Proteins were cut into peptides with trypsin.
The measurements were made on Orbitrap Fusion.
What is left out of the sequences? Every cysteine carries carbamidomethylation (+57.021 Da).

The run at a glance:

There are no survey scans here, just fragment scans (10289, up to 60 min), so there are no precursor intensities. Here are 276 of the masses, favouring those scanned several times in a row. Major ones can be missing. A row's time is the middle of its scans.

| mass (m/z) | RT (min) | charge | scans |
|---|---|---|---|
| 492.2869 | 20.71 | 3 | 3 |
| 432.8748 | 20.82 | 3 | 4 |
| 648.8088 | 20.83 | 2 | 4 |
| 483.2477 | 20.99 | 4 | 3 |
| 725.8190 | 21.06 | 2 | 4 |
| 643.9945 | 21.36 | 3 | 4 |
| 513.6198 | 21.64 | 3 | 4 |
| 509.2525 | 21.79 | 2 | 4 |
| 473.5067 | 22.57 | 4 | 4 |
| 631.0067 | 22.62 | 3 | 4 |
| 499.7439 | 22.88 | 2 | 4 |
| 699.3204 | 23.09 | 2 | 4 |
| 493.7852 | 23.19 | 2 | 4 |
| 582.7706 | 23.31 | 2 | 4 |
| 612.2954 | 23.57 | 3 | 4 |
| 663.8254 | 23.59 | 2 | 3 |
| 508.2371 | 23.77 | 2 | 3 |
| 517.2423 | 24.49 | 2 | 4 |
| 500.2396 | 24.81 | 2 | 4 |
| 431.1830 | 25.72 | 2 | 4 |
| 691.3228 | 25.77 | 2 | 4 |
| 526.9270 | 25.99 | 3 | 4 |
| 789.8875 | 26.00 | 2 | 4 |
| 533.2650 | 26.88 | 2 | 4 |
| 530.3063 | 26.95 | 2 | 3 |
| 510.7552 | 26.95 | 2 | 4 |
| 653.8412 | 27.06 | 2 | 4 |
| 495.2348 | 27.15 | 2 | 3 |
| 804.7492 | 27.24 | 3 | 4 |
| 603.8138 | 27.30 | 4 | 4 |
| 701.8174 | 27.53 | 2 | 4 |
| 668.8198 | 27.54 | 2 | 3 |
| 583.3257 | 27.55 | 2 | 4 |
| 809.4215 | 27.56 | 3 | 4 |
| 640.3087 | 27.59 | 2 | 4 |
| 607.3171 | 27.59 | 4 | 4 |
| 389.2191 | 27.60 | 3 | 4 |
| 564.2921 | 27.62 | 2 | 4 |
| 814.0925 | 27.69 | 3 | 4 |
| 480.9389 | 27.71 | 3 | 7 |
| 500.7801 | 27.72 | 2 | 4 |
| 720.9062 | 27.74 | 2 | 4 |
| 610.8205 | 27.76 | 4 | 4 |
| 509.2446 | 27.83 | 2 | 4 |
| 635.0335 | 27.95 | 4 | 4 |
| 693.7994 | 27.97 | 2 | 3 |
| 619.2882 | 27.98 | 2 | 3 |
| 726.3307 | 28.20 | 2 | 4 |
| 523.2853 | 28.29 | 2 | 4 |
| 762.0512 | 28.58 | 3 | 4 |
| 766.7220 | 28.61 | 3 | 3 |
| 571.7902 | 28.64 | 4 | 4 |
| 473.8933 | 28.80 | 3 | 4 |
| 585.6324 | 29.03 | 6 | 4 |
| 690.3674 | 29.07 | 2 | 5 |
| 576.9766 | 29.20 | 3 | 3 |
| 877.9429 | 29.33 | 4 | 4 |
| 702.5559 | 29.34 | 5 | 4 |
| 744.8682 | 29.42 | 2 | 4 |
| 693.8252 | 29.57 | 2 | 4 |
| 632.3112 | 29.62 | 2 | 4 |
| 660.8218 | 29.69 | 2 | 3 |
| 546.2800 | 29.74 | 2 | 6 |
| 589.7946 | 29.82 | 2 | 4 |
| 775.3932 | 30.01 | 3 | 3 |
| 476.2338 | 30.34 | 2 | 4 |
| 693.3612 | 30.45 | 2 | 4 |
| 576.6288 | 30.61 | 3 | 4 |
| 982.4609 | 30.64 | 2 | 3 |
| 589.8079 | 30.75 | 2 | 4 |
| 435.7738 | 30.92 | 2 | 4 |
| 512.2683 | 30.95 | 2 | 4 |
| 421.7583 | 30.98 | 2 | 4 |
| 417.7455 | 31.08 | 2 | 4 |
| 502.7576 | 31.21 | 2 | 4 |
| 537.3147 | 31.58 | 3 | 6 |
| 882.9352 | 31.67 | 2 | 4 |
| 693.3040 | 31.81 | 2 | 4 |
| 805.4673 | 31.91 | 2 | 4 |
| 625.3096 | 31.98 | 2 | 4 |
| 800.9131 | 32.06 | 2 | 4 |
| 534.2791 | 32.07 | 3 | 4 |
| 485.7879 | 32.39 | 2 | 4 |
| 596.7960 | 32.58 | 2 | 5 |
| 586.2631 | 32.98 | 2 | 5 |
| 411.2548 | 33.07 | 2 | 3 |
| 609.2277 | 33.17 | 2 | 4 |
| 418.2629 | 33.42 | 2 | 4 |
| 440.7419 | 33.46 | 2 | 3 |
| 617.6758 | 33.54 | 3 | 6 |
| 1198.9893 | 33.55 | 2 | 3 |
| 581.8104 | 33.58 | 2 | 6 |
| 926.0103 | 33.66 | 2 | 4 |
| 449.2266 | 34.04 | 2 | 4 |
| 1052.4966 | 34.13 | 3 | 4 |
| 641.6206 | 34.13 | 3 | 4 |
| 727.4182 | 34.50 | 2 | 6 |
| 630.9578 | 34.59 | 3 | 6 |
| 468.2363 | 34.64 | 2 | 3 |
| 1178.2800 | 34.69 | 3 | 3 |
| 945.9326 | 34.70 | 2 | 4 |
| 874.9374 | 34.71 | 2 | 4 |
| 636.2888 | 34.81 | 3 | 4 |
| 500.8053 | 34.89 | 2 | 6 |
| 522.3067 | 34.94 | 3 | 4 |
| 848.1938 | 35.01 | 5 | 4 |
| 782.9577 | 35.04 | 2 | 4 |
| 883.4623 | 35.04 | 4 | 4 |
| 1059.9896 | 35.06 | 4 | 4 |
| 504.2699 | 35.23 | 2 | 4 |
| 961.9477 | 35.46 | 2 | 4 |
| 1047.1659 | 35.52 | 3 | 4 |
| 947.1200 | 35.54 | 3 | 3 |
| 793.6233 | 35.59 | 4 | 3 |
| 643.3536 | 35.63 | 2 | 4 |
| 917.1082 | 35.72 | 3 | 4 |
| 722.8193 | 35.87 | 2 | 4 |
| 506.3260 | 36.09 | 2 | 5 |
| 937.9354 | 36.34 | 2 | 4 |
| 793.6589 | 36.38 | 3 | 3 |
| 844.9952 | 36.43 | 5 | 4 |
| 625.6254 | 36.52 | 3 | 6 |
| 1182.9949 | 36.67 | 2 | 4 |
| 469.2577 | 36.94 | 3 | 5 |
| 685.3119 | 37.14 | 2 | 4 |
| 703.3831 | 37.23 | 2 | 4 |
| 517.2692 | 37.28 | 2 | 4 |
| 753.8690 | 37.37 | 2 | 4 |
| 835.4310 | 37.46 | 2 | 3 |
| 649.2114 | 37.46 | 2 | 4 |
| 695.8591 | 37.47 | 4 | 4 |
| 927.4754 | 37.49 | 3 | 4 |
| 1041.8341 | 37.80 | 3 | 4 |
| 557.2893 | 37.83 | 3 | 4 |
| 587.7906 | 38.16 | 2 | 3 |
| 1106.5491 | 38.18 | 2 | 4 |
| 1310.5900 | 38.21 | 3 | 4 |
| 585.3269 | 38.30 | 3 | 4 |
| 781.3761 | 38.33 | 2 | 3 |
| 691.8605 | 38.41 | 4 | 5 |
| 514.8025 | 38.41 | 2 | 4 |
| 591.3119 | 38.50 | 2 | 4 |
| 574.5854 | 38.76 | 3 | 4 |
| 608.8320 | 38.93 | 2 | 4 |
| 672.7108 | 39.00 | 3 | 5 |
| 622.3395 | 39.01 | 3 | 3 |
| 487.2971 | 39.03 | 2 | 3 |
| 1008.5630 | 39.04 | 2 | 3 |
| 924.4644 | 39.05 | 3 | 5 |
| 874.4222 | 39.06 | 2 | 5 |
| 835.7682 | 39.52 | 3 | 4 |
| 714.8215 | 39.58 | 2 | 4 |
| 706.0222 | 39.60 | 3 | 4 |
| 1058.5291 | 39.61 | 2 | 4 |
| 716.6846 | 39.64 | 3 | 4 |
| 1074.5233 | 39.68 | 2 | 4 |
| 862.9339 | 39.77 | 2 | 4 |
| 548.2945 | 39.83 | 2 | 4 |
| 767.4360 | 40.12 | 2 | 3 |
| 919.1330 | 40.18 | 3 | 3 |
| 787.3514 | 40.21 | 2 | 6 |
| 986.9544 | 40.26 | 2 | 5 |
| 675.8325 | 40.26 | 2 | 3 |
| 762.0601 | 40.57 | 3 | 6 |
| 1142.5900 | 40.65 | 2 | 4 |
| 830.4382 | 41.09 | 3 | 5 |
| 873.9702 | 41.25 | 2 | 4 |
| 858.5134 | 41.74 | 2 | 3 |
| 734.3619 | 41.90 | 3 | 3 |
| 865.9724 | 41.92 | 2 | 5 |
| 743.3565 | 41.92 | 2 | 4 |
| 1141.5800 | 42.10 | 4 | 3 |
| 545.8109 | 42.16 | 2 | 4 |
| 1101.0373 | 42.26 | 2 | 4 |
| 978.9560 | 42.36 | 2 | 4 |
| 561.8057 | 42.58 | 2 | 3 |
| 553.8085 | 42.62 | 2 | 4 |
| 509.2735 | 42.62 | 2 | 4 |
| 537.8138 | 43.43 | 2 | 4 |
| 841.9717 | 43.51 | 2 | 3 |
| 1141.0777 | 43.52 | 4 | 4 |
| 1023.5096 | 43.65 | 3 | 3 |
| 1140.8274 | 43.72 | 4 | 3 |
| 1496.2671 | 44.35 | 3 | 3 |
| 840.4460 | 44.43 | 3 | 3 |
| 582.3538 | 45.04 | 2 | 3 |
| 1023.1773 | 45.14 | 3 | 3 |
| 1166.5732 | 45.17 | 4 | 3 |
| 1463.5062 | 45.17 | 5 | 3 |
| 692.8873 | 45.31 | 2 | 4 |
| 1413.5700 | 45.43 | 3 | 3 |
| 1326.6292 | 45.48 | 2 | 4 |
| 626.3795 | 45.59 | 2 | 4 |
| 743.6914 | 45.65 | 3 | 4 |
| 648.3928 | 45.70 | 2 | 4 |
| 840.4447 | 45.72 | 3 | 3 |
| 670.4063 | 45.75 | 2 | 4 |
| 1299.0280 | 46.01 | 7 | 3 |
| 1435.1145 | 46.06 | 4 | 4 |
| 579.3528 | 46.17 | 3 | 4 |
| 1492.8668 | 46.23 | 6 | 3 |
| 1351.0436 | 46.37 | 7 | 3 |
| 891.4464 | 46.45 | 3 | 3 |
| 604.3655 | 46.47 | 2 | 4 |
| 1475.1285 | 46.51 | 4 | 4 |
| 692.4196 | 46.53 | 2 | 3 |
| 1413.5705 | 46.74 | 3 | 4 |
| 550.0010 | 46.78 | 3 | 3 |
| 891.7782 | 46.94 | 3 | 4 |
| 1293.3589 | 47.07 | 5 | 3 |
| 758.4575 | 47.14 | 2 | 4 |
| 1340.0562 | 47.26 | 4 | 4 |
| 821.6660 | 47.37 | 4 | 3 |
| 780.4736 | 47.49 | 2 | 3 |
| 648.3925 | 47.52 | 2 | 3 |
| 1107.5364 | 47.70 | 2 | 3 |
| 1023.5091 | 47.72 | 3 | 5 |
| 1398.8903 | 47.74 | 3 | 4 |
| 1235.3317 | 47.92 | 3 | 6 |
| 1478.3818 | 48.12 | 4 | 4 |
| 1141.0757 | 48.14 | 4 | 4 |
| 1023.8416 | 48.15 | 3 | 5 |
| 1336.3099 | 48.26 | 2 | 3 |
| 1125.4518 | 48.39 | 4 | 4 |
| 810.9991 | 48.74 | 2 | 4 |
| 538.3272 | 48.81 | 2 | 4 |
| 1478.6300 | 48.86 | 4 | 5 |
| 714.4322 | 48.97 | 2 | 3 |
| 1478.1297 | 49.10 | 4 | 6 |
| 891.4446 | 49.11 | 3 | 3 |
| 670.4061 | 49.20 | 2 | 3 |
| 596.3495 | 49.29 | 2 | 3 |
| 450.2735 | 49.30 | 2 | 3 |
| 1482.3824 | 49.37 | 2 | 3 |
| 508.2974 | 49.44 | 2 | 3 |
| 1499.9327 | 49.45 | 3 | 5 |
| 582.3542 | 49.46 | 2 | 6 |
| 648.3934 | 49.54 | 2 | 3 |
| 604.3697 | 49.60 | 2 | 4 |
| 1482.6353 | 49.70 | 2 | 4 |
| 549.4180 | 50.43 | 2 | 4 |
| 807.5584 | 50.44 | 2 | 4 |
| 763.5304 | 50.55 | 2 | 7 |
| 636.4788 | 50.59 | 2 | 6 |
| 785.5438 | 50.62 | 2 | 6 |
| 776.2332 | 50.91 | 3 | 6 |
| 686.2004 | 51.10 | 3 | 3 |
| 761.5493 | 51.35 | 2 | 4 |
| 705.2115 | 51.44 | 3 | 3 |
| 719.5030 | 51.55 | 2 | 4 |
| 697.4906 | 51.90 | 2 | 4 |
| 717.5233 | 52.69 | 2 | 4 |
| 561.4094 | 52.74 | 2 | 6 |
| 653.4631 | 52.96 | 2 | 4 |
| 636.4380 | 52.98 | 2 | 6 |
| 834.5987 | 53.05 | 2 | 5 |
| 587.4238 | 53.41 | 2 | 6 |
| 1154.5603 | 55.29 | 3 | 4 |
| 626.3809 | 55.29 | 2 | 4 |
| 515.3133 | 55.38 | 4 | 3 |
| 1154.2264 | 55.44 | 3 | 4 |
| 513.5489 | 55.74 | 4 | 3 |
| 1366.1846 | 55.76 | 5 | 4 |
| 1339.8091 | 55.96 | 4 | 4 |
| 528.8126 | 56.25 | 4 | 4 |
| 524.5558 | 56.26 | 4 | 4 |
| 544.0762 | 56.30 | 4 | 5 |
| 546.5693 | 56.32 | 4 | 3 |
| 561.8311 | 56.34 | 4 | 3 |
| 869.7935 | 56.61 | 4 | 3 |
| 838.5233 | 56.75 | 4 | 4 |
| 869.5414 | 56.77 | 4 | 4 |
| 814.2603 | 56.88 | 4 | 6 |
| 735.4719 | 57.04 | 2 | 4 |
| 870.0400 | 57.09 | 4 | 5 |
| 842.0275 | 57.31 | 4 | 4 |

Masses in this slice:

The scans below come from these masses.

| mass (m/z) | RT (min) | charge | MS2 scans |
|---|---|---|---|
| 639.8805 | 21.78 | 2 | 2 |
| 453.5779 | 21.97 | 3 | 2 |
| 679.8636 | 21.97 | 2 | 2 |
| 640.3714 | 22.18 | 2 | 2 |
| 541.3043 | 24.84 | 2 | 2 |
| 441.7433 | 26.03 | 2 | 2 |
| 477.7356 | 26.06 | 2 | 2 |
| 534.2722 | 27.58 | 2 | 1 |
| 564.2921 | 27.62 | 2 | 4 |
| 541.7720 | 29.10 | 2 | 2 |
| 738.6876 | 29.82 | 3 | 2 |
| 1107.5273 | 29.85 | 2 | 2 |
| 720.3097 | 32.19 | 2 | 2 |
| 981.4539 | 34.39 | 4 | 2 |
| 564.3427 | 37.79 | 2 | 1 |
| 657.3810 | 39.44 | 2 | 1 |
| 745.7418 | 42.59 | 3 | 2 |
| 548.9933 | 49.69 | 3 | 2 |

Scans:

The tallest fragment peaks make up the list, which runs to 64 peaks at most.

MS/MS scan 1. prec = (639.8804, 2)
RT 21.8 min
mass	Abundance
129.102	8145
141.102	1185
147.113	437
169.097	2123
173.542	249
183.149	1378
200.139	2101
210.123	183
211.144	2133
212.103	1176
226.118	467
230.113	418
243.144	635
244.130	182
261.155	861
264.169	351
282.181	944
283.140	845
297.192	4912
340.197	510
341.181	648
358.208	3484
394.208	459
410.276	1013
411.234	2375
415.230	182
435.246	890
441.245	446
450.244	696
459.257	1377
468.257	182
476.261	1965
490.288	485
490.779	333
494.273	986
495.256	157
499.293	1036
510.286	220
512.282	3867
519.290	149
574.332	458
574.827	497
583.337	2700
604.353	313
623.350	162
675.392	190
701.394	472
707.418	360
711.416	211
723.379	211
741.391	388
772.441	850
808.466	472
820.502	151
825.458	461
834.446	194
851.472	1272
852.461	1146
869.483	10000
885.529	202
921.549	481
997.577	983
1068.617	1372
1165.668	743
Proposed sequence: IPAKPANKTPNK (0.99)
Identified fragments:
m/z 147.11: y1
m/z 261.16: y2
m/z 358.21: y3
m/z 459.26: y4
m/z 701.39: y6
m/z 869.48: y8
m/z 435.25: y8 2+
m/z 997.58: y9
m/z 499.29: y9 2+
m/z 1068.62: y10
m/z 1165.67: y11
m/z 583.34: y11 2+
m/z 211.14: b2
m/z 282.18: b3
m/z 410.28: b4
m/z 820.50: b8
m/z 921.55: b9
m/z 129.10: y1-H2O
m/z 243.14: y2-H2O
m/z 244.13: y2-NH3
m/z 340.20: y3-H2O
m/z 341.18: y3-NH3
m/z 441.25: y4-H2O
m/z 851.47: y8-H2O
m/z 852.46: y8-NH3
m/z 490.29: y9-H2O 2+
m/z 490.78: y9-NH3 2+
m/z 574.33: y11-H2O 2+
m/z 574.83: y11-NH3 2+
m/z 264.17: b3-H2O
m/z 183.15: a2
m/z 141.10: internal PA-CO
m/z 169.10: internal PA
m/z 200.14: internal AK
m/z 212.10: internal PN
m/z 283.14: internal PAN
m/z 297.19: internal PAK
m/z 411.23: internal KPAN
m/z 415.23: internal ANKT
m/z 512.28: internal PANKT

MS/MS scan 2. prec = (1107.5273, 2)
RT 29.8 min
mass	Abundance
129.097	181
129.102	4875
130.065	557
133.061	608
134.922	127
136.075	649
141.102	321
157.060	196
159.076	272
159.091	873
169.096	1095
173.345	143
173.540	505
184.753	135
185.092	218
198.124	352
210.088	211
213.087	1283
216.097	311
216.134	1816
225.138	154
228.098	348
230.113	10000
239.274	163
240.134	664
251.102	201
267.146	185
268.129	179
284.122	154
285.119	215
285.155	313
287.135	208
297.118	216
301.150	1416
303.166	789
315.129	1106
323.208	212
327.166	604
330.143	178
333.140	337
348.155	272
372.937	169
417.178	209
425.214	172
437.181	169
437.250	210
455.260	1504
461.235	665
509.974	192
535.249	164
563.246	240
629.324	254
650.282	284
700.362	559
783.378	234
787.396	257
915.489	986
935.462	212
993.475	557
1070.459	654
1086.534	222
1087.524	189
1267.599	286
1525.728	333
Proposed sequence: ASSSKPAASKPSYSQSYWAPN (0.99)
Identified fragments:
m/z 133.06: y1
m/z 230.11: y2
m/z 301.15: y3
m/z 159.08: b2
m/z 333.14: b4
m/z 461.24: b5
m/z 629.32: b7
m/z 700.36: b8
m/z 787.40: b9
m/z 915.49: b10
m/z 213.09: y2-NH3
m/z 284.12: y3-NH3
m/z 228.10: b3-H2O
m/z 315.13: b4-H2O
m/z 141.10: internal PA-CO
m/z 169.10: internal PA
m/z 185.09: internal PS
m/z 198.12: internal SK-H2O
m/z 216.10: internal SQ
m/z 216.13: internal SK
m/z 240.13: internal PAA
m/z 251.10: internal SY
m/z 285.16: internal SSK-H2O
m/z 303.17: internal SSK
m/z 327.17: internal PAAS
m/z 330.14: internal PSY-H2O
m/z 348.16: internal PSY
m/z 437.18: internal SYW
m/z 455.26: internal PAASK
m/z 563.25: internal PSYSQ
m/z 136.08: Imm-Y
m/z 159.09: Imm-W

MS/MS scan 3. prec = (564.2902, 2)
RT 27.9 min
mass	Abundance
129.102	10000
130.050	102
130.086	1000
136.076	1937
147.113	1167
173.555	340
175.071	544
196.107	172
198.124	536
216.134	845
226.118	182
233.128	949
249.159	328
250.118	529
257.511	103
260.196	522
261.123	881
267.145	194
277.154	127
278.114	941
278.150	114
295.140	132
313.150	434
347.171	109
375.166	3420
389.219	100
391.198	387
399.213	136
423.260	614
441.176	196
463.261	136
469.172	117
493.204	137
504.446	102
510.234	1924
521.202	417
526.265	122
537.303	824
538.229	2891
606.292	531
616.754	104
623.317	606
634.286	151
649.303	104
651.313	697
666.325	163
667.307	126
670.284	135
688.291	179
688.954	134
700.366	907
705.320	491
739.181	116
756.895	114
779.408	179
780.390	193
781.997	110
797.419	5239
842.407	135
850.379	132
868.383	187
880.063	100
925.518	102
Proposed sequence: DSKPYNYIK (0.99)
Identified fragments:
m/z 147.11: y1
m/z 260.20: y2
m/z 423.26: y3
m/z 537.30: y4
m/z 700.37: y5
m/z 797.42: y6
m/z 399.21: y6 2+
m/z 925.52: y7
m/z 463.26: y7 2+
m/z 705.32: b6
m/z 868.38: b7
m/z 129.10: y1-H2O
m/z 130.09: y1-NH3
m/z 780.39: y6-NH3
m/z 313.15: b3-H2O
m/z 688.29: b6-NH3
m/z 850.38: b7-H2O
m/z 175.07: a2
m/z 375.17: internal PYN
m/z 389.22: internal KPY
m/z 391.20: internal NYI
m/z 441.18: internal YNY
m/z 538.23: internal PYNY
m/z 651.31: internal PYNYI
m/z 136.08: Imm-Y

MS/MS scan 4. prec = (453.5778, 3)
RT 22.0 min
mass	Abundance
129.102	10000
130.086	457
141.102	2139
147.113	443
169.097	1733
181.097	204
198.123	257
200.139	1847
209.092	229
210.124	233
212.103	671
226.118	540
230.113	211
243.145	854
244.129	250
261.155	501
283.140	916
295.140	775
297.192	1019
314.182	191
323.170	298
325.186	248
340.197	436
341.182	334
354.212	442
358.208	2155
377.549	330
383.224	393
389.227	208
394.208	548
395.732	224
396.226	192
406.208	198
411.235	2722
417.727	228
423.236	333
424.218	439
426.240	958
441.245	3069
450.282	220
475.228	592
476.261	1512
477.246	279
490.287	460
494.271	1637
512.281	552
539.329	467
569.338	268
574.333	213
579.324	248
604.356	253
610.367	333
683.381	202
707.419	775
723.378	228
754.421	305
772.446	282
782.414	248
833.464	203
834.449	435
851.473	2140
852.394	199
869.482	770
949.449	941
Against scan 1, this peptide measures about 79.97 Da heavier. Recurring here: that scan's y1, y2 and y3. Moved by the same mass, divided by the ion's charge: that scan's y8 to 949.45, y8 2+ to 475.23.
Proposed sequence: IPAKPANKT[Phospho]PNK (0.98)
Identified fragments:
m/z 147.11: y1
m/z 261.16: y2
m/z 358.21: y3
m/z 852.39: y7
m/z 949.45: y8
m/z 475.23: y8 2+
m/z 129.10: y1-H2O
m/z 130.09: y1-NH3
m/z 243.15: y2-H2O
m/z 244.13: y2-NH3
m/z 340.20: y3-H2O
m/z 341.18: y3-NH3
m/z 441.25: y4-H3PO4
m/z 569.34: y5-H3PO4
m/z 683.38: y6-H3PO4
m/z 754.42: y7-H3PO4
m/z 851.47: y8-H3PO4
m/z 426.24: y8-H3PO4 2+
m/z 490.29: y9-H3PO4 2+
m/z 574.33: y11-H3PO4 2+
m/z 283.14: internal PAN
m/z 297.19: internal PAK
m/z 314.18: internal ANK
m/z 411.24: internal KPAN
m/z 579.32: internal PAKPAN

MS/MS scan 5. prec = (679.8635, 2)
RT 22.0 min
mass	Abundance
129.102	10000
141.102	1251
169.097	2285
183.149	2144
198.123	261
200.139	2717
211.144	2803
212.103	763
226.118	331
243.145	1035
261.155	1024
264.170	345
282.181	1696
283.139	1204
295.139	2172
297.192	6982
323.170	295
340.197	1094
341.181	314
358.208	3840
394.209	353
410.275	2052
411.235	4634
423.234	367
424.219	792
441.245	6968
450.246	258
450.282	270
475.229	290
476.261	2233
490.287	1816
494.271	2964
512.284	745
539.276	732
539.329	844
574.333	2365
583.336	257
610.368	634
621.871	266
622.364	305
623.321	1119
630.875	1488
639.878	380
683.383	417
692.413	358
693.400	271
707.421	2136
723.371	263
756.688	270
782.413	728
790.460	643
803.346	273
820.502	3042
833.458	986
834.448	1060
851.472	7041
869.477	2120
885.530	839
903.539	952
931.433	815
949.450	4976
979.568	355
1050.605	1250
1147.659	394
Same neutral mass as scan 4, in a different charge state and at about the same time. Shared peaks include that scan's y2, y3, y8 and y8 2+.
Proposed sequence: IPAKPANKT[Phospho]PNK (0.99)
Identified fragments:
m/z 261.16: y2
m/z 358.21: y3
m/z 949.45: y8
m/z 475.23: y8 2+
m/z 539.28: y9 2+
m/z 623.32: y11 2+
m/z 211.14: b2
m/z 282.18: b3
m/z 410.28: b4
m/z 692.41: b7
m/z 820.50: b8
m/z 129.10: y1-H2O
m/z 243.15: y2-H2O
m/z 340.20: y3-H2O
m/z 341.18: y3-NH3
m/z 441.25: y4-H3PO4
m/z 683.38: y6-H3PO4
m/z 851.47: y8-H3PO4
m/z 931.43: y8-H2O
m/z 979.57: y9-H3PO4
m/z 490.29: y9-H3PO4 2+
m/z 1050.61: y10-H3PO4
m/z 1147.66: y11-H3PO4
m/z 574.33: y11-H3PO4 2+
m/z 264.17: b3-H2O
m/z 903.54: b9-H3PO4
m/z 183.15: a2
m/z 630.88: prec-H3PO4 2+
m/z 141.10: internal PA-CO
m/z 169.10: internal PA
m/z 200.14: internal AK
m/z 212.10: internal PN
m/z 283.14: internal PAN
m/z 297.19: internal PAK
m/z 411.24: internal KPAN

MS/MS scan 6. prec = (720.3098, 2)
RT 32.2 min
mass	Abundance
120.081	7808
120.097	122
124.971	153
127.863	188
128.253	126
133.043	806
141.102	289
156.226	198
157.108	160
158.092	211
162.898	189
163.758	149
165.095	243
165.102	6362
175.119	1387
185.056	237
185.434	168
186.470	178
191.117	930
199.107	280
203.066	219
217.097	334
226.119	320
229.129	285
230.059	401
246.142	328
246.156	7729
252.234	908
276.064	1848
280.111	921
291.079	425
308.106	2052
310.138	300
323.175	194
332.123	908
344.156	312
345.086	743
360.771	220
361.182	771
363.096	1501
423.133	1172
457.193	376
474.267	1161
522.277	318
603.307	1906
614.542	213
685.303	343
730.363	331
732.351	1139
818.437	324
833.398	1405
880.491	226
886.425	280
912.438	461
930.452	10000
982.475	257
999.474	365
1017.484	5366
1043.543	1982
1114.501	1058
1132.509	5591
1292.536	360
Proposed sequence: FCDSPTEELDAR (0.99)
Identified fragments:
m/z 175.12: y1
m/z 246.16: y2
m/z 361.18: y3
m/z 474.27: y4
m/z 603.31: y5
m/z 732.35: y6
m/z 833.40: y7
m/z 930.45: y8
m/z 1017.48: y9
m/z 1132.51: y10
m/z 1292.54: y11
m/z 308.11: b2
m/z 423.13: b3
m/z 157.11: y1-H2O
m/z 158.09: y1-NH3
m/z 229.13: y2-NH3
m/z 344.16: y3-NH3
m/z 912.44: y8-H2O
m/z 999.47: y9-H2O
m/z 1114.50: y10-H2O
m/z 280.11: a2
m/z 185.06: internal DS-H2O
m/z 199.11: internal PT
m/z 203.07: internal DS
m/z 276.06: internal CD
m/z 345.09: internal CDS-H2O
m/z 363.10: internal CDS
m/z 457.19: internal PTEE
m/z 685.30: internal PTEELD
m/z 120.08: Imm-F
m/z 133.04: Imm-C(cam)

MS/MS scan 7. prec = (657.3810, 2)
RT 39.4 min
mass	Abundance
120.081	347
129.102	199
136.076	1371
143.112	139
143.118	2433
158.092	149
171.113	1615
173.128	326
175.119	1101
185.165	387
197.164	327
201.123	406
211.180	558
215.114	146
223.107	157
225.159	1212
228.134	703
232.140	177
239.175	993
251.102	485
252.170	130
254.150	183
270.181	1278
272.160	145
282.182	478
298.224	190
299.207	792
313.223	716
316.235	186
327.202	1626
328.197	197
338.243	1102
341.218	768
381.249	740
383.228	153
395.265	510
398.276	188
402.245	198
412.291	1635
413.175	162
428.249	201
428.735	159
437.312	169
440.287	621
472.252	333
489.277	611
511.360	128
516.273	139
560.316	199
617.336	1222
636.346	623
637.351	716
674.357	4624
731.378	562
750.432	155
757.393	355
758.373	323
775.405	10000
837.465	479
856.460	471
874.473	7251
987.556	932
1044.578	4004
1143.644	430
Proposed sequence: GLVGLVTGGASGLGR (0.99)
Identified fragments:
m/z 175.12: y1
m/z 232.14: y2
m/z 402.25: y4
m/z 489.28: y5
m/z 560.32: y6
m/z 617.34: y7
m/z 674.36: y8
m/z 775.41: y9
m/z 874.47: y10
m/z 987.56: y11
m/z 1044.58: y12
m/z 1143.64: y13
m/z 171.11: b2
m/z 270.18: b3
m/z 327.20: b4
m/z 440.29: b5
m/z 158.09: y1-NH3
m/z 215.11: y2-NH3
m/z 328.20: y3-NH3
m/z 472.25: y5-NH3
m/z 757.39: y9-H2O
m/z 758.37: y9-NH3
m/z 856.46: y10-H2O
m/z 428.74: y10-H2O 2+
m/z 252.17: b3-H2O
m/z 143.12: a2
m/z 299.21: a4
m/z 412.29: a5
m/z 173.13: internal VT-CO
m/z 201.12: internal VT
m/z 228.13: internal GLG

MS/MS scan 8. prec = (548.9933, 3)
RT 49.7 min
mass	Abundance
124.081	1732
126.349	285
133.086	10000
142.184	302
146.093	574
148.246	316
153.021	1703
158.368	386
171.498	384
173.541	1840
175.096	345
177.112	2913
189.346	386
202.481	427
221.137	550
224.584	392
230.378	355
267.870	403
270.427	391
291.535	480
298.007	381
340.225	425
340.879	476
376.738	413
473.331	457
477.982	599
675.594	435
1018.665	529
Proposed sequence: none found

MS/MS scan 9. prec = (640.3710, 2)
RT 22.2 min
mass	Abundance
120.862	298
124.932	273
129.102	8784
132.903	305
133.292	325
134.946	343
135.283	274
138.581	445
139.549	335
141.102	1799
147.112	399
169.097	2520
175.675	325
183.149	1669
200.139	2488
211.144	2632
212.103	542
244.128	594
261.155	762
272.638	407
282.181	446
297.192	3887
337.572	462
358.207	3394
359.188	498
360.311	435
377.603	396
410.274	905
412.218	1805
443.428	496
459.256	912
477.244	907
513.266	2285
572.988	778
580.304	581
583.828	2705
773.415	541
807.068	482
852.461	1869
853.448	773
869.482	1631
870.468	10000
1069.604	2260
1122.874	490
Relative to scan 1, the neutral mass is about 0.98 Da heavier. Recurring here: scan 1's b2, b3, b4, y1, y2, y3 and y4. Shifted by that mass, divided by the ion's charge: that scan's y8 to 870.47, y10 to 1069.60, y11 2+ to 583.83.
Proposed sequence: IPAKPAN[Deamidated]KTPNK (0.90)
Identified fragments:
m/z 147.11: y1
m/z 261.16: y2
m/z 358.21: y3
m/z 459.26: y4
m/z 773.42: y7
m/z 870.47: y8
m/z 1069.60: y10
m/z 583.83: y11 2+
m/z 211.14: b2
m/z 282.18: b3
m/z 410.27: b4
m/z 129.10: y1-H2O
m/z 244.13: y2-NH3
m/z 852.46: y8-H2O
m/z 853.45: y8-NH3
m/z 183.15: a2
m/z 141.10: internal PA-CO
m/z 169.10: internal PA
m/z 200.14: internal AK
m/z 212.10: internal PN
m/z 297.19: internal PAK
m/z 412.22: internal KPAN[Deamidated]
m/z 513.27: internal PAN[Deamidated]KT

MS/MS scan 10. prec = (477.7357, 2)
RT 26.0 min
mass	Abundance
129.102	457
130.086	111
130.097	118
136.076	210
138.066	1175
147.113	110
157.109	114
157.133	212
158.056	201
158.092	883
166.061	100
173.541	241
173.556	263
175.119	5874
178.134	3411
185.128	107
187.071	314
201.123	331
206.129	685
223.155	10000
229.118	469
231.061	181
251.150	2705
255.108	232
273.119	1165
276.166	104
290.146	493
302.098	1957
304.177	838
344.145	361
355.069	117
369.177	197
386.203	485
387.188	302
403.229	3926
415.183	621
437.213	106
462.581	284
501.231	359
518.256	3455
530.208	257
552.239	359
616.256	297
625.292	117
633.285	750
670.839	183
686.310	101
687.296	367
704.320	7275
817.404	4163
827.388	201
Proposed sequence: HIADDLDR (0.99)
Identified fragments:
m/z 175.12: y1
m/z 290.15: y2
m/z 403.23: y3
m/z 518.26: y4
m/z 633.29: y5
m/z 704.32: y6
m/z 817.40: y7
m/z 251.15: b2
m/z 437.21: b4
m/z 552.24: b5
m/z 157.11: y1-H2O
m/z 158.09: y1-NH3
m/z 273.12: y2-NH3
m/z 386.20: y3-NH3
m/z 501.23: y4-NH3
m/z 616.26: y5-NH3
m/z 686.31: y6-H2O
m/z 687.30: y6-NH3
m/z 304.18: b3-H2O
m/z 223.16: a2
m/z 157.13: internal IA-CO
m/z 185.13: internal IA
m/z 187.07: internal AD
m/z 201.12: internal DL-CO
m/z 229.12: internal DL
m/z 231.06: internal DD
m/z 302.10: internal ADD
m/z 344.15: internal DDL
m/z 415.18: internal IADD

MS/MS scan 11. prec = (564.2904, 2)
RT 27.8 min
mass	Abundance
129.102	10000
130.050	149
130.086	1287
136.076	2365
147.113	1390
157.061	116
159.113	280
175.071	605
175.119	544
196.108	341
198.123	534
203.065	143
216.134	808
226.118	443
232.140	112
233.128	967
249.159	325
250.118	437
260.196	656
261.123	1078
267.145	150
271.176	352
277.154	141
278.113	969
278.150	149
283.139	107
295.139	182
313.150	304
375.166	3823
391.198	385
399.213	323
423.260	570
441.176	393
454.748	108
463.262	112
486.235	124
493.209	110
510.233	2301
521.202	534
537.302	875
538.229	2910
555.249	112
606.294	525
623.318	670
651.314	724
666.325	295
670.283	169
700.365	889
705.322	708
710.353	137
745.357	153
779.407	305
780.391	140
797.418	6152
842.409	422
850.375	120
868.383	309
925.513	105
Same precursor as scan 3 and at about the same time. Shared peaks include scan 3's y2, y3, y4, y5, y6, y6 2+, y7 and y7 2+.
Proposed sequence: DSKPYNYIK (0.99)
Identified fragments:
m/z 147.11: y1
m/z 260.20: y2
m/z 423.26: y3
m/z 537.30: y4
m/z 700.37: y5
m/z 797.42: y6
m/z 399.21: y6 2+
m/z 925.51: y7
m/z 463.26: y7 2+
m/z 203.07: b2
m/z 705.32: b6
m/z 868.38: b7
m/z 129.10: y1-H2O
m/z 130.09: y1-NH3
m/z 780.39: y6-NH3
m/z 454.75: y7-NH3 2+
m/z 313.15: b3-H2O
m/z 850.38: b7-H2O
m/z 175.07: a2
m/z 375.17: internal PYN
m/z 391.20: internal NYI
m/z 441.18: internal YNY
m/z 538.23: internal PYNY
m/z 651.31: internal PYNYI
m/z 136.08: Imm-Y

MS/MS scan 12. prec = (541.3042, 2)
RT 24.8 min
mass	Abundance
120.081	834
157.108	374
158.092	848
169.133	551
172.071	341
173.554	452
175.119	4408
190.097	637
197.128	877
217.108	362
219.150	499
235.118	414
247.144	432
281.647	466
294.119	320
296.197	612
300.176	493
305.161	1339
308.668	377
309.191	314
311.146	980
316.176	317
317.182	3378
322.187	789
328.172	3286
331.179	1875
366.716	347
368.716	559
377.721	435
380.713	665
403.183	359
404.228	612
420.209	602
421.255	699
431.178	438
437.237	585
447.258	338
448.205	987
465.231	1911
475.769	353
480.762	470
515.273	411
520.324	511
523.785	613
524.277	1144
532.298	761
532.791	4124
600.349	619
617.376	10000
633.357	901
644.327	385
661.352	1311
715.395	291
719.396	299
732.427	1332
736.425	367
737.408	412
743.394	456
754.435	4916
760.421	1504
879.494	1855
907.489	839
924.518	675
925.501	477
Proposed sequence: NGRHPVVFR (0.99)
Identified fragments:
m/z 175.12: y1
m/z 322.19: y2
m/z 421.26: y3
m/z 520.32: y4
m/z 617.38: y5
m/z 309.19: y5 2+
m/z 754.44: y6
m/z 377.72: y6 2+
m/z 172.07: b2
m/z 328.17: b3
m/z 465.23: b4
m/z 281.65: b5 2+
m/z 661.35: b6
m/z 331.18: b6 2+
m/z 760.42: b7
m/z 380.71: b7 2+
m/z 907.49: b8
m/z 157.11: y1-H2O
m/z 158.09: y1-NH3
m/z 305.16: y2-NH3
m/z 404.23: y3-NH3
m/z 600.35: y5-NH3
m/z 737.41: y6-NH3
m/z 447.26: y7-NH3 2+
m/z 475.77: y8-NH3 2+
m/z 311.15: b3-NH3
m/z 448.21: b4-NH3
m/z 644.33: b6-NH3
m/z 743.39: b7-NH3
m/z 300.18: a3
m/z 437.24: a4
m/z 633.36: a6
m/z 732.43: a7
m/z 879.49: a8
m/z 532.30: prec-H2O 2+
m/z 532.79: prec-NH3 2+
m/z 169.13: internal PV-CO
m/z 197.13: internal PV
m/z 219.15: internal VF-CO
m/z 235.12: internal HP
m/z 247.14: internal VF
m/z 296.20: internal PVV
m/z 120.08: Imm-F

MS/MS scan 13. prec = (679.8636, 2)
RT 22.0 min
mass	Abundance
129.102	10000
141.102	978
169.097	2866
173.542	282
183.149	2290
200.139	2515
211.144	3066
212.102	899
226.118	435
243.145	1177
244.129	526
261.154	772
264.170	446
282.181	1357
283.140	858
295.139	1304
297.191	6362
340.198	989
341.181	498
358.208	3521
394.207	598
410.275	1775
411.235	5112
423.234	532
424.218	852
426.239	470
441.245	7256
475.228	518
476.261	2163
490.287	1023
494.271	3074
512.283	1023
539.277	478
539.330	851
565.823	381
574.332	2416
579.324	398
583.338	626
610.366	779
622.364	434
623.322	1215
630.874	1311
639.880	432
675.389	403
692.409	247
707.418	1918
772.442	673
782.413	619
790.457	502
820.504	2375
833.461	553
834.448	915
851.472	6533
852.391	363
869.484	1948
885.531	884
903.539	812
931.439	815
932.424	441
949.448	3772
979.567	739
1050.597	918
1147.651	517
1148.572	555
The same precursor as scan 5 and at about the same time. Recurring here: that scan's b7, b8, y2, y3, y8, y8 2+, y9 2+ and y11 2+.
Proposed sequence: IPAKPANKT[Phospho]PNK (0.99)
Identified fragments:
m/z 261.15: y2
m/z 358.21: y3
m/z 852.39: y7
m/z 949.45: y8
m/z 475.23: y8 2+
m/z 539.28: y9 2+
m/z 1148.57: y10
m/z 623.32: y11 2+
m/z 211.14: b2
m/z 282.18: b3
m/z 410.28: b4
m/z 692.41: b7
m/z 820.50: b8
m/z 129.10: y1-H2O
m/z 243.15: y2-H2O
m/z 244.13: y2-NH3
m/z 340.20: y3-H2O
m/z 341.18: y3-NH3
m/z 441.25: y4-H3PO4
m/z 851.47: y8-H3PO4
m/z 931.44: y8-H2O
m/z 932.42: y8-NH3
m/z 426.24: y8-H3PO4 2+
m/z 979.57: y9-H3PO4
m/z 490.29: y9-H3PO4 2+
m/z 1050.60: y10-H3PO4
m/z 1147.65: y11-H3PO4
m/z 574.33: y11-H3PO4 2+
m/z 264.17: b3-H2O
m/z 903.54: b9-H3PO4
m/z 183.15: a2
m/z 630.87: prec-H3PO4 2+
m/z 141.10: internal PA-CO
m/z 169.10: internal PA
m/z 200.14: internal AK
m/z 212.10: internal PN
m/z 283.14: internal PAN
m/z 297.19: internal PAK
m/z 411.24: internal KPAN
m/z 579.32: internal PAKPAN

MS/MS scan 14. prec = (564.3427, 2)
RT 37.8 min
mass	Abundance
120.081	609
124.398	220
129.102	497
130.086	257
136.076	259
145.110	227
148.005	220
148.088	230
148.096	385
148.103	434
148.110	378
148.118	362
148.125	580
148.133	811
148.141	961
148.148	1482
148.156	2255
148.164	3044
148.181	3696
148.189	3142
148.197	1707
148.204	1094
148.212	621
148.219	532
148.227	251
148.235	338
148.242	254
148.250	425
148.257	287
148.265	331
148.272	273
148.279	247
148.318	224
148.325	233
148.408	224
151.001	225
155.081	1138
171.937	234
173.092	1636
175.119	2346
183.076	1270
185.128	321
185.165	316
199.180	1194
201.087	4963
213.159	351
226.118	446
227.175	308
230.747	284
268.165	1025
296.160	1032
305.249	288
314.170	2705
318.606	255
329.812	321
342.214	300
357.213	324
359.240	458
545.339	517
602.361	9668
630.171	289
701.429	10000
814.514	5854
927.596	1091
Proposed sequence: EAIIVGSVLAR (0.99)
Identified fragments:
m/z 175.12: y1
m/z 359.24: y3
m/z 545.34: y5
m/z 602.36: y6
m/z 701.43: y7
m/z 814.51: y8
m/z 927.60: y9
m/z 201.09: b2
m/z 314.17: b3
m/z 342.21: y3-NH3
m/z 183.08: b2-H2O
m/z 296.16: b3-H2O
m/z 173.09: a2
m/z 185.13: internal AI
m/z 185.17: internal IV-CO
m/z 199.18: internal II-CO
m/z 213.16: internal IV
m/z 227.18: internal II
m/z 357.21: internal IVGS

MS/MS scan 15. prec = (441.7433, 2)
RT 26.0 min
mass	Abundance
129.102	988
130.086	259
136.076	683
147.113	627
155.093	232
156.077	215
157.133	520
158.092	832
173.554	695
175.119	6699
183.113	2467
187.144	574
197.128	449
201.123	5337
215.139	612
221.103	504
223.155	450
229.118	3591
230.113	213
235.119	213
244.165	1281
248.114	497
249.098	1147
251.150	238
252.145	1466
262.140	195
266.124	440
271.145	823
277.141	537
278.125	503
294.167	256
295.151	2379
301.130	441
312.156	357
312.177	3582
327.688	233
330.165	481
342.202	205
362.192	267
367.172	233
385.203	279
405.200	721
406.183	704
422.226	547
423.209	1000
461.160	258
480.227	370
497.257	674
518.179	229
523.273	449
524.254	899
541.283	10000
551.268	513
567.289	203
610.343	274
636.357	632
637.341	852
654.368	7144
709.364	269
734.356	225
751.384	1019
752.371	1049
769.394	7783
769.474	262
Proposed sequence: LDLTQHR (0.98)
Identified fragments:
m/z 175.12: y1
m/z 312.18: y2
m/z 541.28: y4
m/z 271.15: y4 2+
m/z 654.37: y5
m/z 327.69: y5 2+
m/z 769.39: y6
m/z 385.20: y6 2+
m/z 229.12: b2
m/z 342.20: b3
m/z 158.09: y1-NH3
m/z 294.17: y2-H2O
m/z 295.15: y2-NH3
m/z 422.23: y3-H2O
m/z 423.21: y3-NH3
m/z 523.27: y4-H2O
m/z 524.25: y4-NH3
m/z 262.14: y4-H2O 2+
m/z 636.36: y5-H2O
m/z 637.34: y5-NH3
m/z 751.38: y6-H2O
m/z 752.37: y6-NH3
m/z 201.12: a2
m/z 187.14: internal LT-CO
m/z 197.13: internal LT-H2O
m/z 215.14: internal LT
m/z 230.11: internal TQ
m/z 266.12: internal QH
m/z 312.16: internal DLT-H2O
m/z 330.17: internal DLT
m/z 367.17: internal TQH

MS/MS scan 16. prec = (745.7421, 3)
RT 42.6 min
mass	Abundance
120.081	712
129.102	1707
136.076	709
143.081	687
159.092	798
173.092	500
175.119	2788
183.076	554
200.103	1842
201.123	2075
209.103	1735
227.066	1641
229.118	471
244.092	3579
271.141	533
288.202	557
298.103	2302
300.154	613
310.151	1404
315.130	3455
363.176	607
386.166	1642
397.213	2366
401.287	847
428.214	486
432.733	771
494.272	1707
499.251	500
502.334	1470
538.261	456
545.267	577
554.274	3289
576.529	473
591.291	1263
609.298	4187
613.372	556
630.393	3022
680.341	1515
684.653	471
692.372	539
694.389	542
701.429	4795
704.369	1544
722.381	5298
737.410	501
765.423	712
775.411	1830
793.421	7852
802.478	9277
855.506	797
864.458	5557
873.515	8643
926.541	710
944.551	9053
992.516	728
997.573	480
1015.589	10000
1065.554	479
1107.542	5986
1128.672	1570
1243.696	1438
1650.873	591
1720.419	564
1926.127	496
Proposed sequence: AHTALDLAAQDLAAATAQTLLR (0.98)
Identified fragments:
m/z 175.12: y1
m/z 288.20: y2
m/z 401.29: y3
m/z 502.33: y4
m/z 630.39: y5
m/z 701.43: y6
m/z 802.48: y7
m/z 873.52: y8
m/z 944.55: y9
m/z 1015.59: y10
m/z 1128.67: y11
m/z 1243.70: y12
m/z 209.10: b2
m/z 310.15: b3
m/z 494.27: b5
m/z 609.30: b6
m/z 722.38: b7
m/z 793.42: b8
m/z 397.21: b8 2+
m/z 864.46: b9
m/z 432.73: b9 2+
m/z 992.52: b10
m/z 1107.54: b11
m/z 554.27: b11 2+
m/z 613.37: y5-NH3
m/z 855.51: y8-H2O
m/z 926.54: y9-H2O
m/z 997.57: y10-H2O
m/z 363.18: b4-H2O
m/z 591.29: b6-H2O
m/z 704.37: b7-H2O
m/z 775.41: b8-H2O
m/z 545.27: b11-H2O 2+
m/z 694.39: a7
m/z 765.42: a8
m/z 143.08: internal AA
m/z 173.09: internal TA
m/z 200.10: internal AQ
m/z 201.12: internal LD-CO
m/z 229.12: internal LD
m/z 244.09: internal QD
m/z 271.14: internal AAQ
m/z 300.15: internal ALD
m/z 315.13: internal AQD
m/z 386.17: internal AAQD
m/z 428.21: internal AQDL

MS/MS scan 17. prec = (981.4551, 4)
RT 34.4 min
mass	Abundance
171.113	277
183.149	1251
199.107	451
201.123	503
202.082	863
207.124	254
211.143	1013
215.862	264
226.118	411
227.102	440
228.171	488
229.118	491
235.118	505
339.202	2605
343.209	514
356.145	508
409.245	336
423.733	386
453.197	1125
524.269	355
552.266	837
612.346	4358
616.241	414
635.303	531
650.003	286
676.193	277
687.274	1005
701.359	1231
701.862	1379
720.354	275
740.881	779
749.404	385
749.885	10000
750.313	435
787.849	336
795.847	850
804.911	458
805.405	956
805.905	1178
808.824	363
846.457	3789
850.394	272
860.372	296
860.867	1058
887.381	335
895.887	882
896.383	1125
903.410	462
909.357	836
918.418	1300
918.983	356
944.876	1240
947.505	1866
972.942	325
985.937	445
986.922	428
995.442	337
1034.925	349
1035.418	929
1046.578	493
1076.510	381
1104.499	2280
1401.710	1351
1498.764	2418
Proposed sequence: SNPQHRES[Phospho]WPGMGSGEAPTPLQPPEEVTPHPATPAR (0.70); else SNPQHRESWPGMGS[Phospho]GEAPTPLQPPEEVTPHPATPAR (0.15); else something unlisted (0.15)
These differ only in where the modification sits.
Identified fragments for the leading candidate:
m/z 343.21: y3
m/z 612.35: y6
m/z 749.40: y7
m/z 846.46: y8
m/z 423.73: y8 2+
m/z 947.51: y9
m/z 1046.58: y10
m/z 1401.71: y13
m/z 701.36: y13 2+
m/z 1498.76: y14
m/z 749.89: y14 2+
m/z 918.98: y17 2+
m/z 202.08: b2
m/z 720.35: b6
m/z 909.36: b16 2+
m/z 944.88: b17 2+
m/z 1104.50: b30 3+
m/z 740.88: y14-H2O 2+
m/z 804.91: y15-H2O 2+
m/z 805.41: y15-NH3 2+
m/z 918.42: b8-H3PO4
m/z 795.85: b15-H3PO4 2+
m/z 860.37: b16-H3PO4 2+
m/z 895.89: b17-H3PO4 2+
m/z 1034.93: b19-H2O 2+
m/z 1035.42: b19-NH3 2+
m/z 171.11: internal PT-CO
m/z 183.15: internal PL-CO
m/z 199.11: internal PT
m/z 201.12: internal VT
m/z 207.12: internal PH-CO
m/z 211.14: internal PL
m/z 226.12: internal PQ
m/z 227.10: internal PE
m/z 229.12: internal EV
m/z 235.12: internal PH
m/z 339.20: internal PLQ
m/z 356.15: internal PEE
m/z 409.25: internal PTPL
m/z 453.20: internal PPEE
m/z 552.27: internal PPEEV
m/z 701.86: y13 2+ M+1
m/z 805.91: y15-NH3 2+ M+1
m/z 896.38: b17-H3PO4 2+ M+1

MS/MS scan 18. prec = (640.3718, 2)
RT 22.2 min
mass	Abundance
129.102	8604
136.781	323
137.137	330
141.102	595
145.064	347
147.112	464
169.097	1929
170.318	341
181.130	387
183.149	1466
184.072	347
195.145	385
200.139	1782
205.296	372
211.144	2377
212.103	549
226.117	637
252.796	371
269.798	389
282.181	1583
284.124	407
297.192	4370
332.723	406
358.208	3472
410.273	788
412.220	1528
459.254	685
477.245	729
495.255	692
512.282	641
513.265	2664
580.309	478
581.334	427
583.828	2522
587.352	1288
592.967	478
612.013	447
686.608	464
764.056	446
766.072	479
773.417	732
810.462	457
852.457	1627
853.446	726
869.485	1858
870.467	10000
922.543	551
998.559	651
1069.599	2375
The same precursor as scan 9 and at about the same time. Shared peaks include that scan's b4, y1, y3, y4, y7, y8, y10 and y11 2+.
Proposed sequence: IPAKPAN[Deamidated]KTPNK (0.98)
Identified fragments:
m/z 147.11: y1
m/z 358.21: y3
m/z 459.25: y4
m/z 587.35: y5
m/z 773.42: y7
m/z 870.47: y8
m/z 998.56: y9
m/z 1069.60: y10
m/z 583.83: y11 2+
m/z 211.14: b2
m/z 282.18: b3
m/z 410.27: b4
m/z 922.54: b9
m/z 129.10: y1-H2O
m/z 852.46: y8-H2O
m/z 853.45: y8-NH3
m/z 183.15: a2
m/z 141.10: internal PA-CO
m/z 169.10: internal PA
m/z 200.14: internal AK
m/z 212.10: internal PN
m/z 284.12: internal PAN[Deamidated]
m/z 297.19: internal PAK
m/z 412.22: internal KPAN[Deamidated]
m/z 513.27: internal PAN[Deamidated]KT
m/z 580.31: internal PAKPAN[Deamidated]

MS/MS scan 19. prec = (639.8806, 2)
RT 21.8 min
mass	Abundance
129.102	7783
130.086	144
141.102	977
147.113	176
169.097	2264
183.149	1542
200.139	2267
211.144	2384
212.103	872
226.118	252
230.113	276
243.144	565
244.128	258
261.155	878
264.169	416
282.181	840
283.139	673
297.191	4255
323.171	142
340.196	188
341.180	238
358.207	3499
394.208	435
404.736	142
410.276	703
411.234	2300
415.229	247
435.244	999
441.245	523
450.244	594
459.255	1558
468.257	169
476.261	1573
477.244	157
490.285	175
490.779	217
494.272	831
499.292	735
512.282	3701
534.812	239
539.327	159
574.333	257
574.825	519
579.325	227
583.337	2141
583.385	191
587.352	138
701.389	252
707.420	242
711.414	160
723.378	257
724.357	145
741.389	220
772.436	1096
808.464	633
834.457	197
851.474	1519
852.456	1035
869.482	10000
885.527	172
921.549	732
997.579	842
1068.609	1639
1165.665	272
The same precursor as scan 1 and at about the same time. Shared peaks include that scan's y6, y8, y8 2+, y9, y9 2+, y10, y11 and y11 2+.
Proposed sequence: IPAKPANKTPNK (0.99)
Identified fragments:
m/z 147.11: y1
m/z 261.16: y2
m/z 358.21: y3
m/z 459.26: y4
m/z 587.35: y5
m/z 701.39: y6
m/z 772.44: y7
m/z 869.48: y8
m/z 435.24: y8 2+
m/z 997.58: y9
m/z 499.29: y9 2+
m/z 1068.61: y10
m/z 534.81: y10 2+
m/z 1165.67: y11
m/z 583.34: y11 2+
m/z 211.14: b2
m/z 282.18: b3
m/z 410.28: b4
m/z 921.55: b9
m/z 129.10: y1-H2O
m/z 130.09: y1-NH3
m/z 243.14: y2-H2O
m/z 244.13: y2-NH3
m/z 340.20: y3-H2O
m/z 341.18: y3-NH3
m/z 441.25: y4-H2O
m/z 851.47: y8-H2O
m/z 852.46: y8-NH3
m/z 490.29: y9-H2O 2+
m/z 490.78: y9-NH3 2+
m/z 574.33: y11-H2O 2+
m/z 574.83: y11-NH3 2+
m/z 264.17: b3-H2O
m/z 183.15: a2
m/z 141.10: internal PA-CO
m/z 169.10: internal PA
m/z 200.14: internal AK
m/z 212.10: internal PN
m/z 283.14: internal PAN
m/z 297.19: internal PAK
m/z 411.23: internal KPAN
m/z 415.23: internal ANKT
m/z 512.28: internal PANKT
m/z 579.33: internal PAKPAN

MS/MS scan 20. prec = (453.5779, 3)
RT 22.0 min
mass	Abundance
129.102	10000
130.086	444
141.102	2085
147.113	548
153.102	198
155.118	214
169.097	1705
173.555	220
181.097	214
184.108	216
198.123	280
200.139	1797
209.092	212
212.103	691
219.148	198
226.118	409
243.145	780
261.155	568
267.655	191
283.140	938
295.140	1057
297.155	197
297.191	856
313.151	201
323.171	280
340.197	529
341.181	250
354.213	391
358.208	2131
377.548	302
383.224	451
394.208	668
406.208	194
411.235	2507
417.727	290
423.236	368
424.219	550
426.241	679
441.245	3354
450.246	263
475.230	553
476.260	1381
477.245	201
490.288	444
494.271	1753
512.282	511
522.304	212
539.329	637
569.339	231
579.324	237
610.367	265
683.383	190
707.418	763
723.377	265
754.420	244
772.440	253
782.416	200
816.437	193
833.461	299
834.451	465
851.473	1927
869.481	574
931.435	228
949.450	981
Same precursor as scan 4 and at about the same time. Shared peaks include scan 4's y1, y2, y3, y8 and y8 2+.
Proposed sequence: IPAKPANKT[Phospho]PNK (0.98)
Identified fragments:
m/z 147.11: y1
m/z 261.16: y2
m/z 358.21: y3
m/z 949.45: y8
m/z 475.23: y8 2+
m/z 129.10: y1-H2O
m/z 130.09: y1-NH3
m/z 243.15: y2-H2O
m/z 340.20: y3-H2O
m/z 341.18: y3-NH3
m/z 441.25: y4-H3PO4
m/z 569.34: y5-H3PO4
m/z 683.38: y6-H3PO4
m/z 754.42: y7-H3PO4
m/z 851.47: y8-H3PO4
m/z 931.44: y8-H2O
m/z 426.24: y8-H3PO4 2+
m/z 490.29: y9-H3PO4 2+
m/z 283.14: internal PAN
m/z 297.19: internal PAK
m/z 411.24: internal KPAN
m/z 579.32: internal PAKPAN

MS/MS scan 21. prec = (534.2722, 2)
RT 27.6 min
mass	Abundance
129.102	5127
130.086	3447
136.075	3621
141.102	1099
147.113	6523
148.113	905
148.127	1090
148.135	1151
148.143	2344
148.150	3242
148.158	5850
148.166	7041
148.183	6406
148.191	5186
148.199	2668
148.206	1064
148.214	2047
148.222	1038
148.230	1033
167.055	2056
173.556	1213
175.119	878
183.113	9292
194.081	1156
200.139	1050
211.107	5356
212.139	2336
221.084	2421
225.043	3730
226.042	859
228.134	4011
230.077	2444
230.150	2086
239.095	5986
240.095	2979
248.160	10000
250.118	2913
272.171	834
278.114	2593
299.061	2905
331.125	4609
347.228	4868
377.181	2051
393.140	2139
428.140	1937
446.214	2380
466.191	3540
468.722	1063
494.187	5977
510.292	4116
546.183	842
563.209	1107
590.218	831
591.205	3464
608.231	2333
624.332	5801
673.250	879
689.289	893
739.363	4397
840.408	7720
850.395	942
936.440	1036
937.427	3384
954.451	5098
Proposed sequence: LNTDNYVTK (0.99)
Identified fragments:
m/z 147.11: y1
m/z 248.16: y2
m/z 347.23: y3
m/z 510.29: y4
m/z 624.33: y5
m/z 739.36: y6
m/z 840.41: y7
m/z 954.45: y8
m/z 228.13: b2
m/z 129.10: y1-H2O
m/z 130.09: y1-NH3
m/z 230.15: y2-H2O
m/z 936.44: y8-H2O
m/z 937.43: y8-NH3
m/z 468.72: y8-H2O 2+
m/z 211.11: b2-NH3
m/z 200.14: a2
m/z 331.13: internal NTD
m/z 377.18: internal NYV
m/z 393.14: internal DNY
m/z 494.19: internal TDNY
m/z 136.08: Imm-Y

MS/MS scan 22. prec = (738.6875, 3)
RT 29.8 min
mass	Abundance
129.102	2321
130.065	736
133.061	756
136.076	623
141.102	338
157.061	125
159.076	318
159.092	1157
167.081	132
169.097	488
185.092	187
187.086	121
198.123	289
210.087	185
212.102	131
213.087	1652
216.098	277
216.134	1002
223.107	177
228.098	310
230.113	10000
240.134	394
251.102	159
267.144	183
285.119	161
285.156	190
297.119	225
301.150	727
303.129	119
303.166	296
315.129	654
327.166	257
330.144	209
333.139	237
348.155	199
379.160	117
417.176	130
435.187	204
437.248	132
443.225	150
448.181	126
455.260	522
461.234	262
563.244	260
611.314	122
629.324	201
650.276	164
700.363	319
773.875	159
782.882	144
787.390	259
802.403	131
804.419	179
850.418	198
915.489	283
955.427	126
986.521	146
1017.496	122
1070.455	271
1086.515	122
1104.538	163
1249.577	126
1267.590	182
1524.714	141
The same neutral mass as scan 2, in a different charge state and at about the same time. Shared peaks include scan 2's b5, b7, b8, b9, b10, y1, y2 and y3.
Proposed sequence: ASSSKPAASKPSYSQSYWAPN (0.99)
Identified fragments:
m/z 133.06: y1
m/z 230.11: y2
m/z 301.15: y3
m/z 159.08: b2
m/z 333.14: b4
m/z 461.23: b5
m/z 629.32: b7
m/z 700.36: b8
m/z 787.39: b9
m/z 915.49: b10
m/z 782.88: b16 2+
m/z 212.10: y2-H2O
m/z 213.09: y2-NH3
m/z 228.10: b3-H2O
m/z 315.13: b4-H2O
m/z 443.23: b5-H2O
m/z 611.31: b7-H2O
m/z 773.88: b16-H2O 2+
m/z 141.10: internal PA-CO
m/z 167.08: internal PS-H2O
m/z 169.10: internal PA
m/z 185.09: internal PS
m/z 198.12: internal SK-H2O
m/z 216.10: internal SQ
m/z 216.13: internal SK
m/z 223.11: internal SY-CO
m/z 240.13: internal PAA
m/z 251.10: internal SY
m/z 285.12: internal SQS-H2O
m/z 285.16: internal SSK-H2O
m/z 303.13: internal SQS
m/z 303.17: internal SSK
m/z 327.17: internal PAAS
m/z 330.14: internal PSY-H2O
m/z 348.16: internal PSY
m/z 379.16: internal YSQ
m/z 435.19: internal PSYS
m/z 455.26: internal PAASK
m/z 563.24: internal PSYSQ
m/z 650.28: internal PSYSQS
m/z 136.08: Imm-Y
m/z 159.09: Imm-W

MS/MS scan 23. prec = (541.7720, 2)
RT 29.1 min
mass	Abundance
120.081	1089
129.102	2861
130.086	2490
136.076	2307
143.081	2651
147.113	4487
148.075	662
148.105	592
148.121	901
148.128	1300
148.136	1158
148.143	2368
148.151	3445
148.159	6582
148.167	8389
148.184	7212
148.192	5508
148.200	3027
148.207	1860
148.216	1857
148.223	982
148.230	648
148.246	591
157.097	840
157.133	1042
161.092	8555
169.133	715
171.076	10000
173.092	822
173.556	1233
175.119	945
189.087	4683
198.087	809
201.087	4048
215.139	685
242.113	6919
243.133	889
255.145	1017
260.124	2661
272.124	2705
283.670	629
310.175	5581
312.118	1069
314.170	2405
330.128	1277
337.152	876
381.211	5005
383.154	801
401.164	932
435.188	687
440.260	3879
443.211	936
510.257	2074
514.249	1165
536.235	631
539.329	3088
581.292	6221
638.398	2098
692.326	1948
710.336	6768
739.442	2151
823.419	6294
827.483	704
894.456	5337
Proposed sequence: TSALEAEAYK (0.99)
Identified fragments:
m/z 147.11: y1
m/z 310.18: y2
m/z 381.21: y3
m/z 510.26: y4
m/z 581.29: y5
m/z 710.34: y6
m/z 823.42: y7
m/z 894.46: y8
m/z 189.09: b2
m/z 260.12: b3
m/z 129.10: y1-H2O
m/z 130.09: y1-NH3
m/z 692.33: y6-H2O
m/z 171.08: b2-H2O
m/z 242.11: b3-H2O
m/z 161.09: a2
m/z 173.09: internal EA-CO
m/z 201.09: internal EA
m/z 215.14: internal LE-CO
m/z 243.13: internal LE
m/z 272.12: internal AEA
m/z 312.12: internal EAE-H2O
m/z 314.17: internal ALE
m/z 330.13: internal EAE
m/z 401.16: internal EAEA
m/z 435.19: internal AEAY
m/z 443.21: internal LEAE
m/z 136.08: Imm-Y

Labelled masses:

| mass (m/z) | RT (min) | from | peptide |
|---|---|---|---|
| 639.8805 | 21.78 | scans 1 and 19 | IPAKPANKTPNK |
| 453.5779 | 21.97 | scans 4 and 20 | IPAKPANKT[Phospho]PNK |
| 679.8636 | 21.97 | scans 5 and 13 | IPAKPANKT[Phospho]PNK |
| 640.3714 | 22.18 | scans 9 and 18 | IPAKPAN[Deamidated]KTPNK |
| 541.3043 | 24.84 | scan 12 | NGRHPVVFR |
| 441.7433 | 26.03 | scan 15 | LDLTQHR |
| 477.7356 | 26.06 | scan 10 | HIADDLDR |
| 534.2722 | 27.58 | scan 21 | LNTDNYVTK |
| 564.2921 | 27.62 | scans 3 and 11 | DSKPYNYIK |
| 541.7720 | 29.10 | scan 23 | TSALEAEAYK |
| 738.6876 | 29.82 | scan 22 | ASSSKPAASKPSYSQSYWAPN |
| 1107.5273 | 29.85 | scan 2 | ASSSKPAASKPSYSQSYWAPN |
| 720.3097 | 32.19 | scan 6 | FCDSPTEELDAR |
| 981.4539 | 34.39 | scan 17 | SNPQHRES[Phospho]WPGMGSGEAPTPLQPPEEVTPHPATPAR (site uncertain) |
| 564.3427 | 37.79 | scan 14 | EAIIVGSVLAR |
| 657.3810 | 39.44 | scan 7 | GLVGLVTGGASGLGR |
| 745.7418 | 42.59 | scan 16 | AHTALDLAAQDLAAATAQTLLR |
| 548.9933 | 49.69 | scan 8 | unassigned |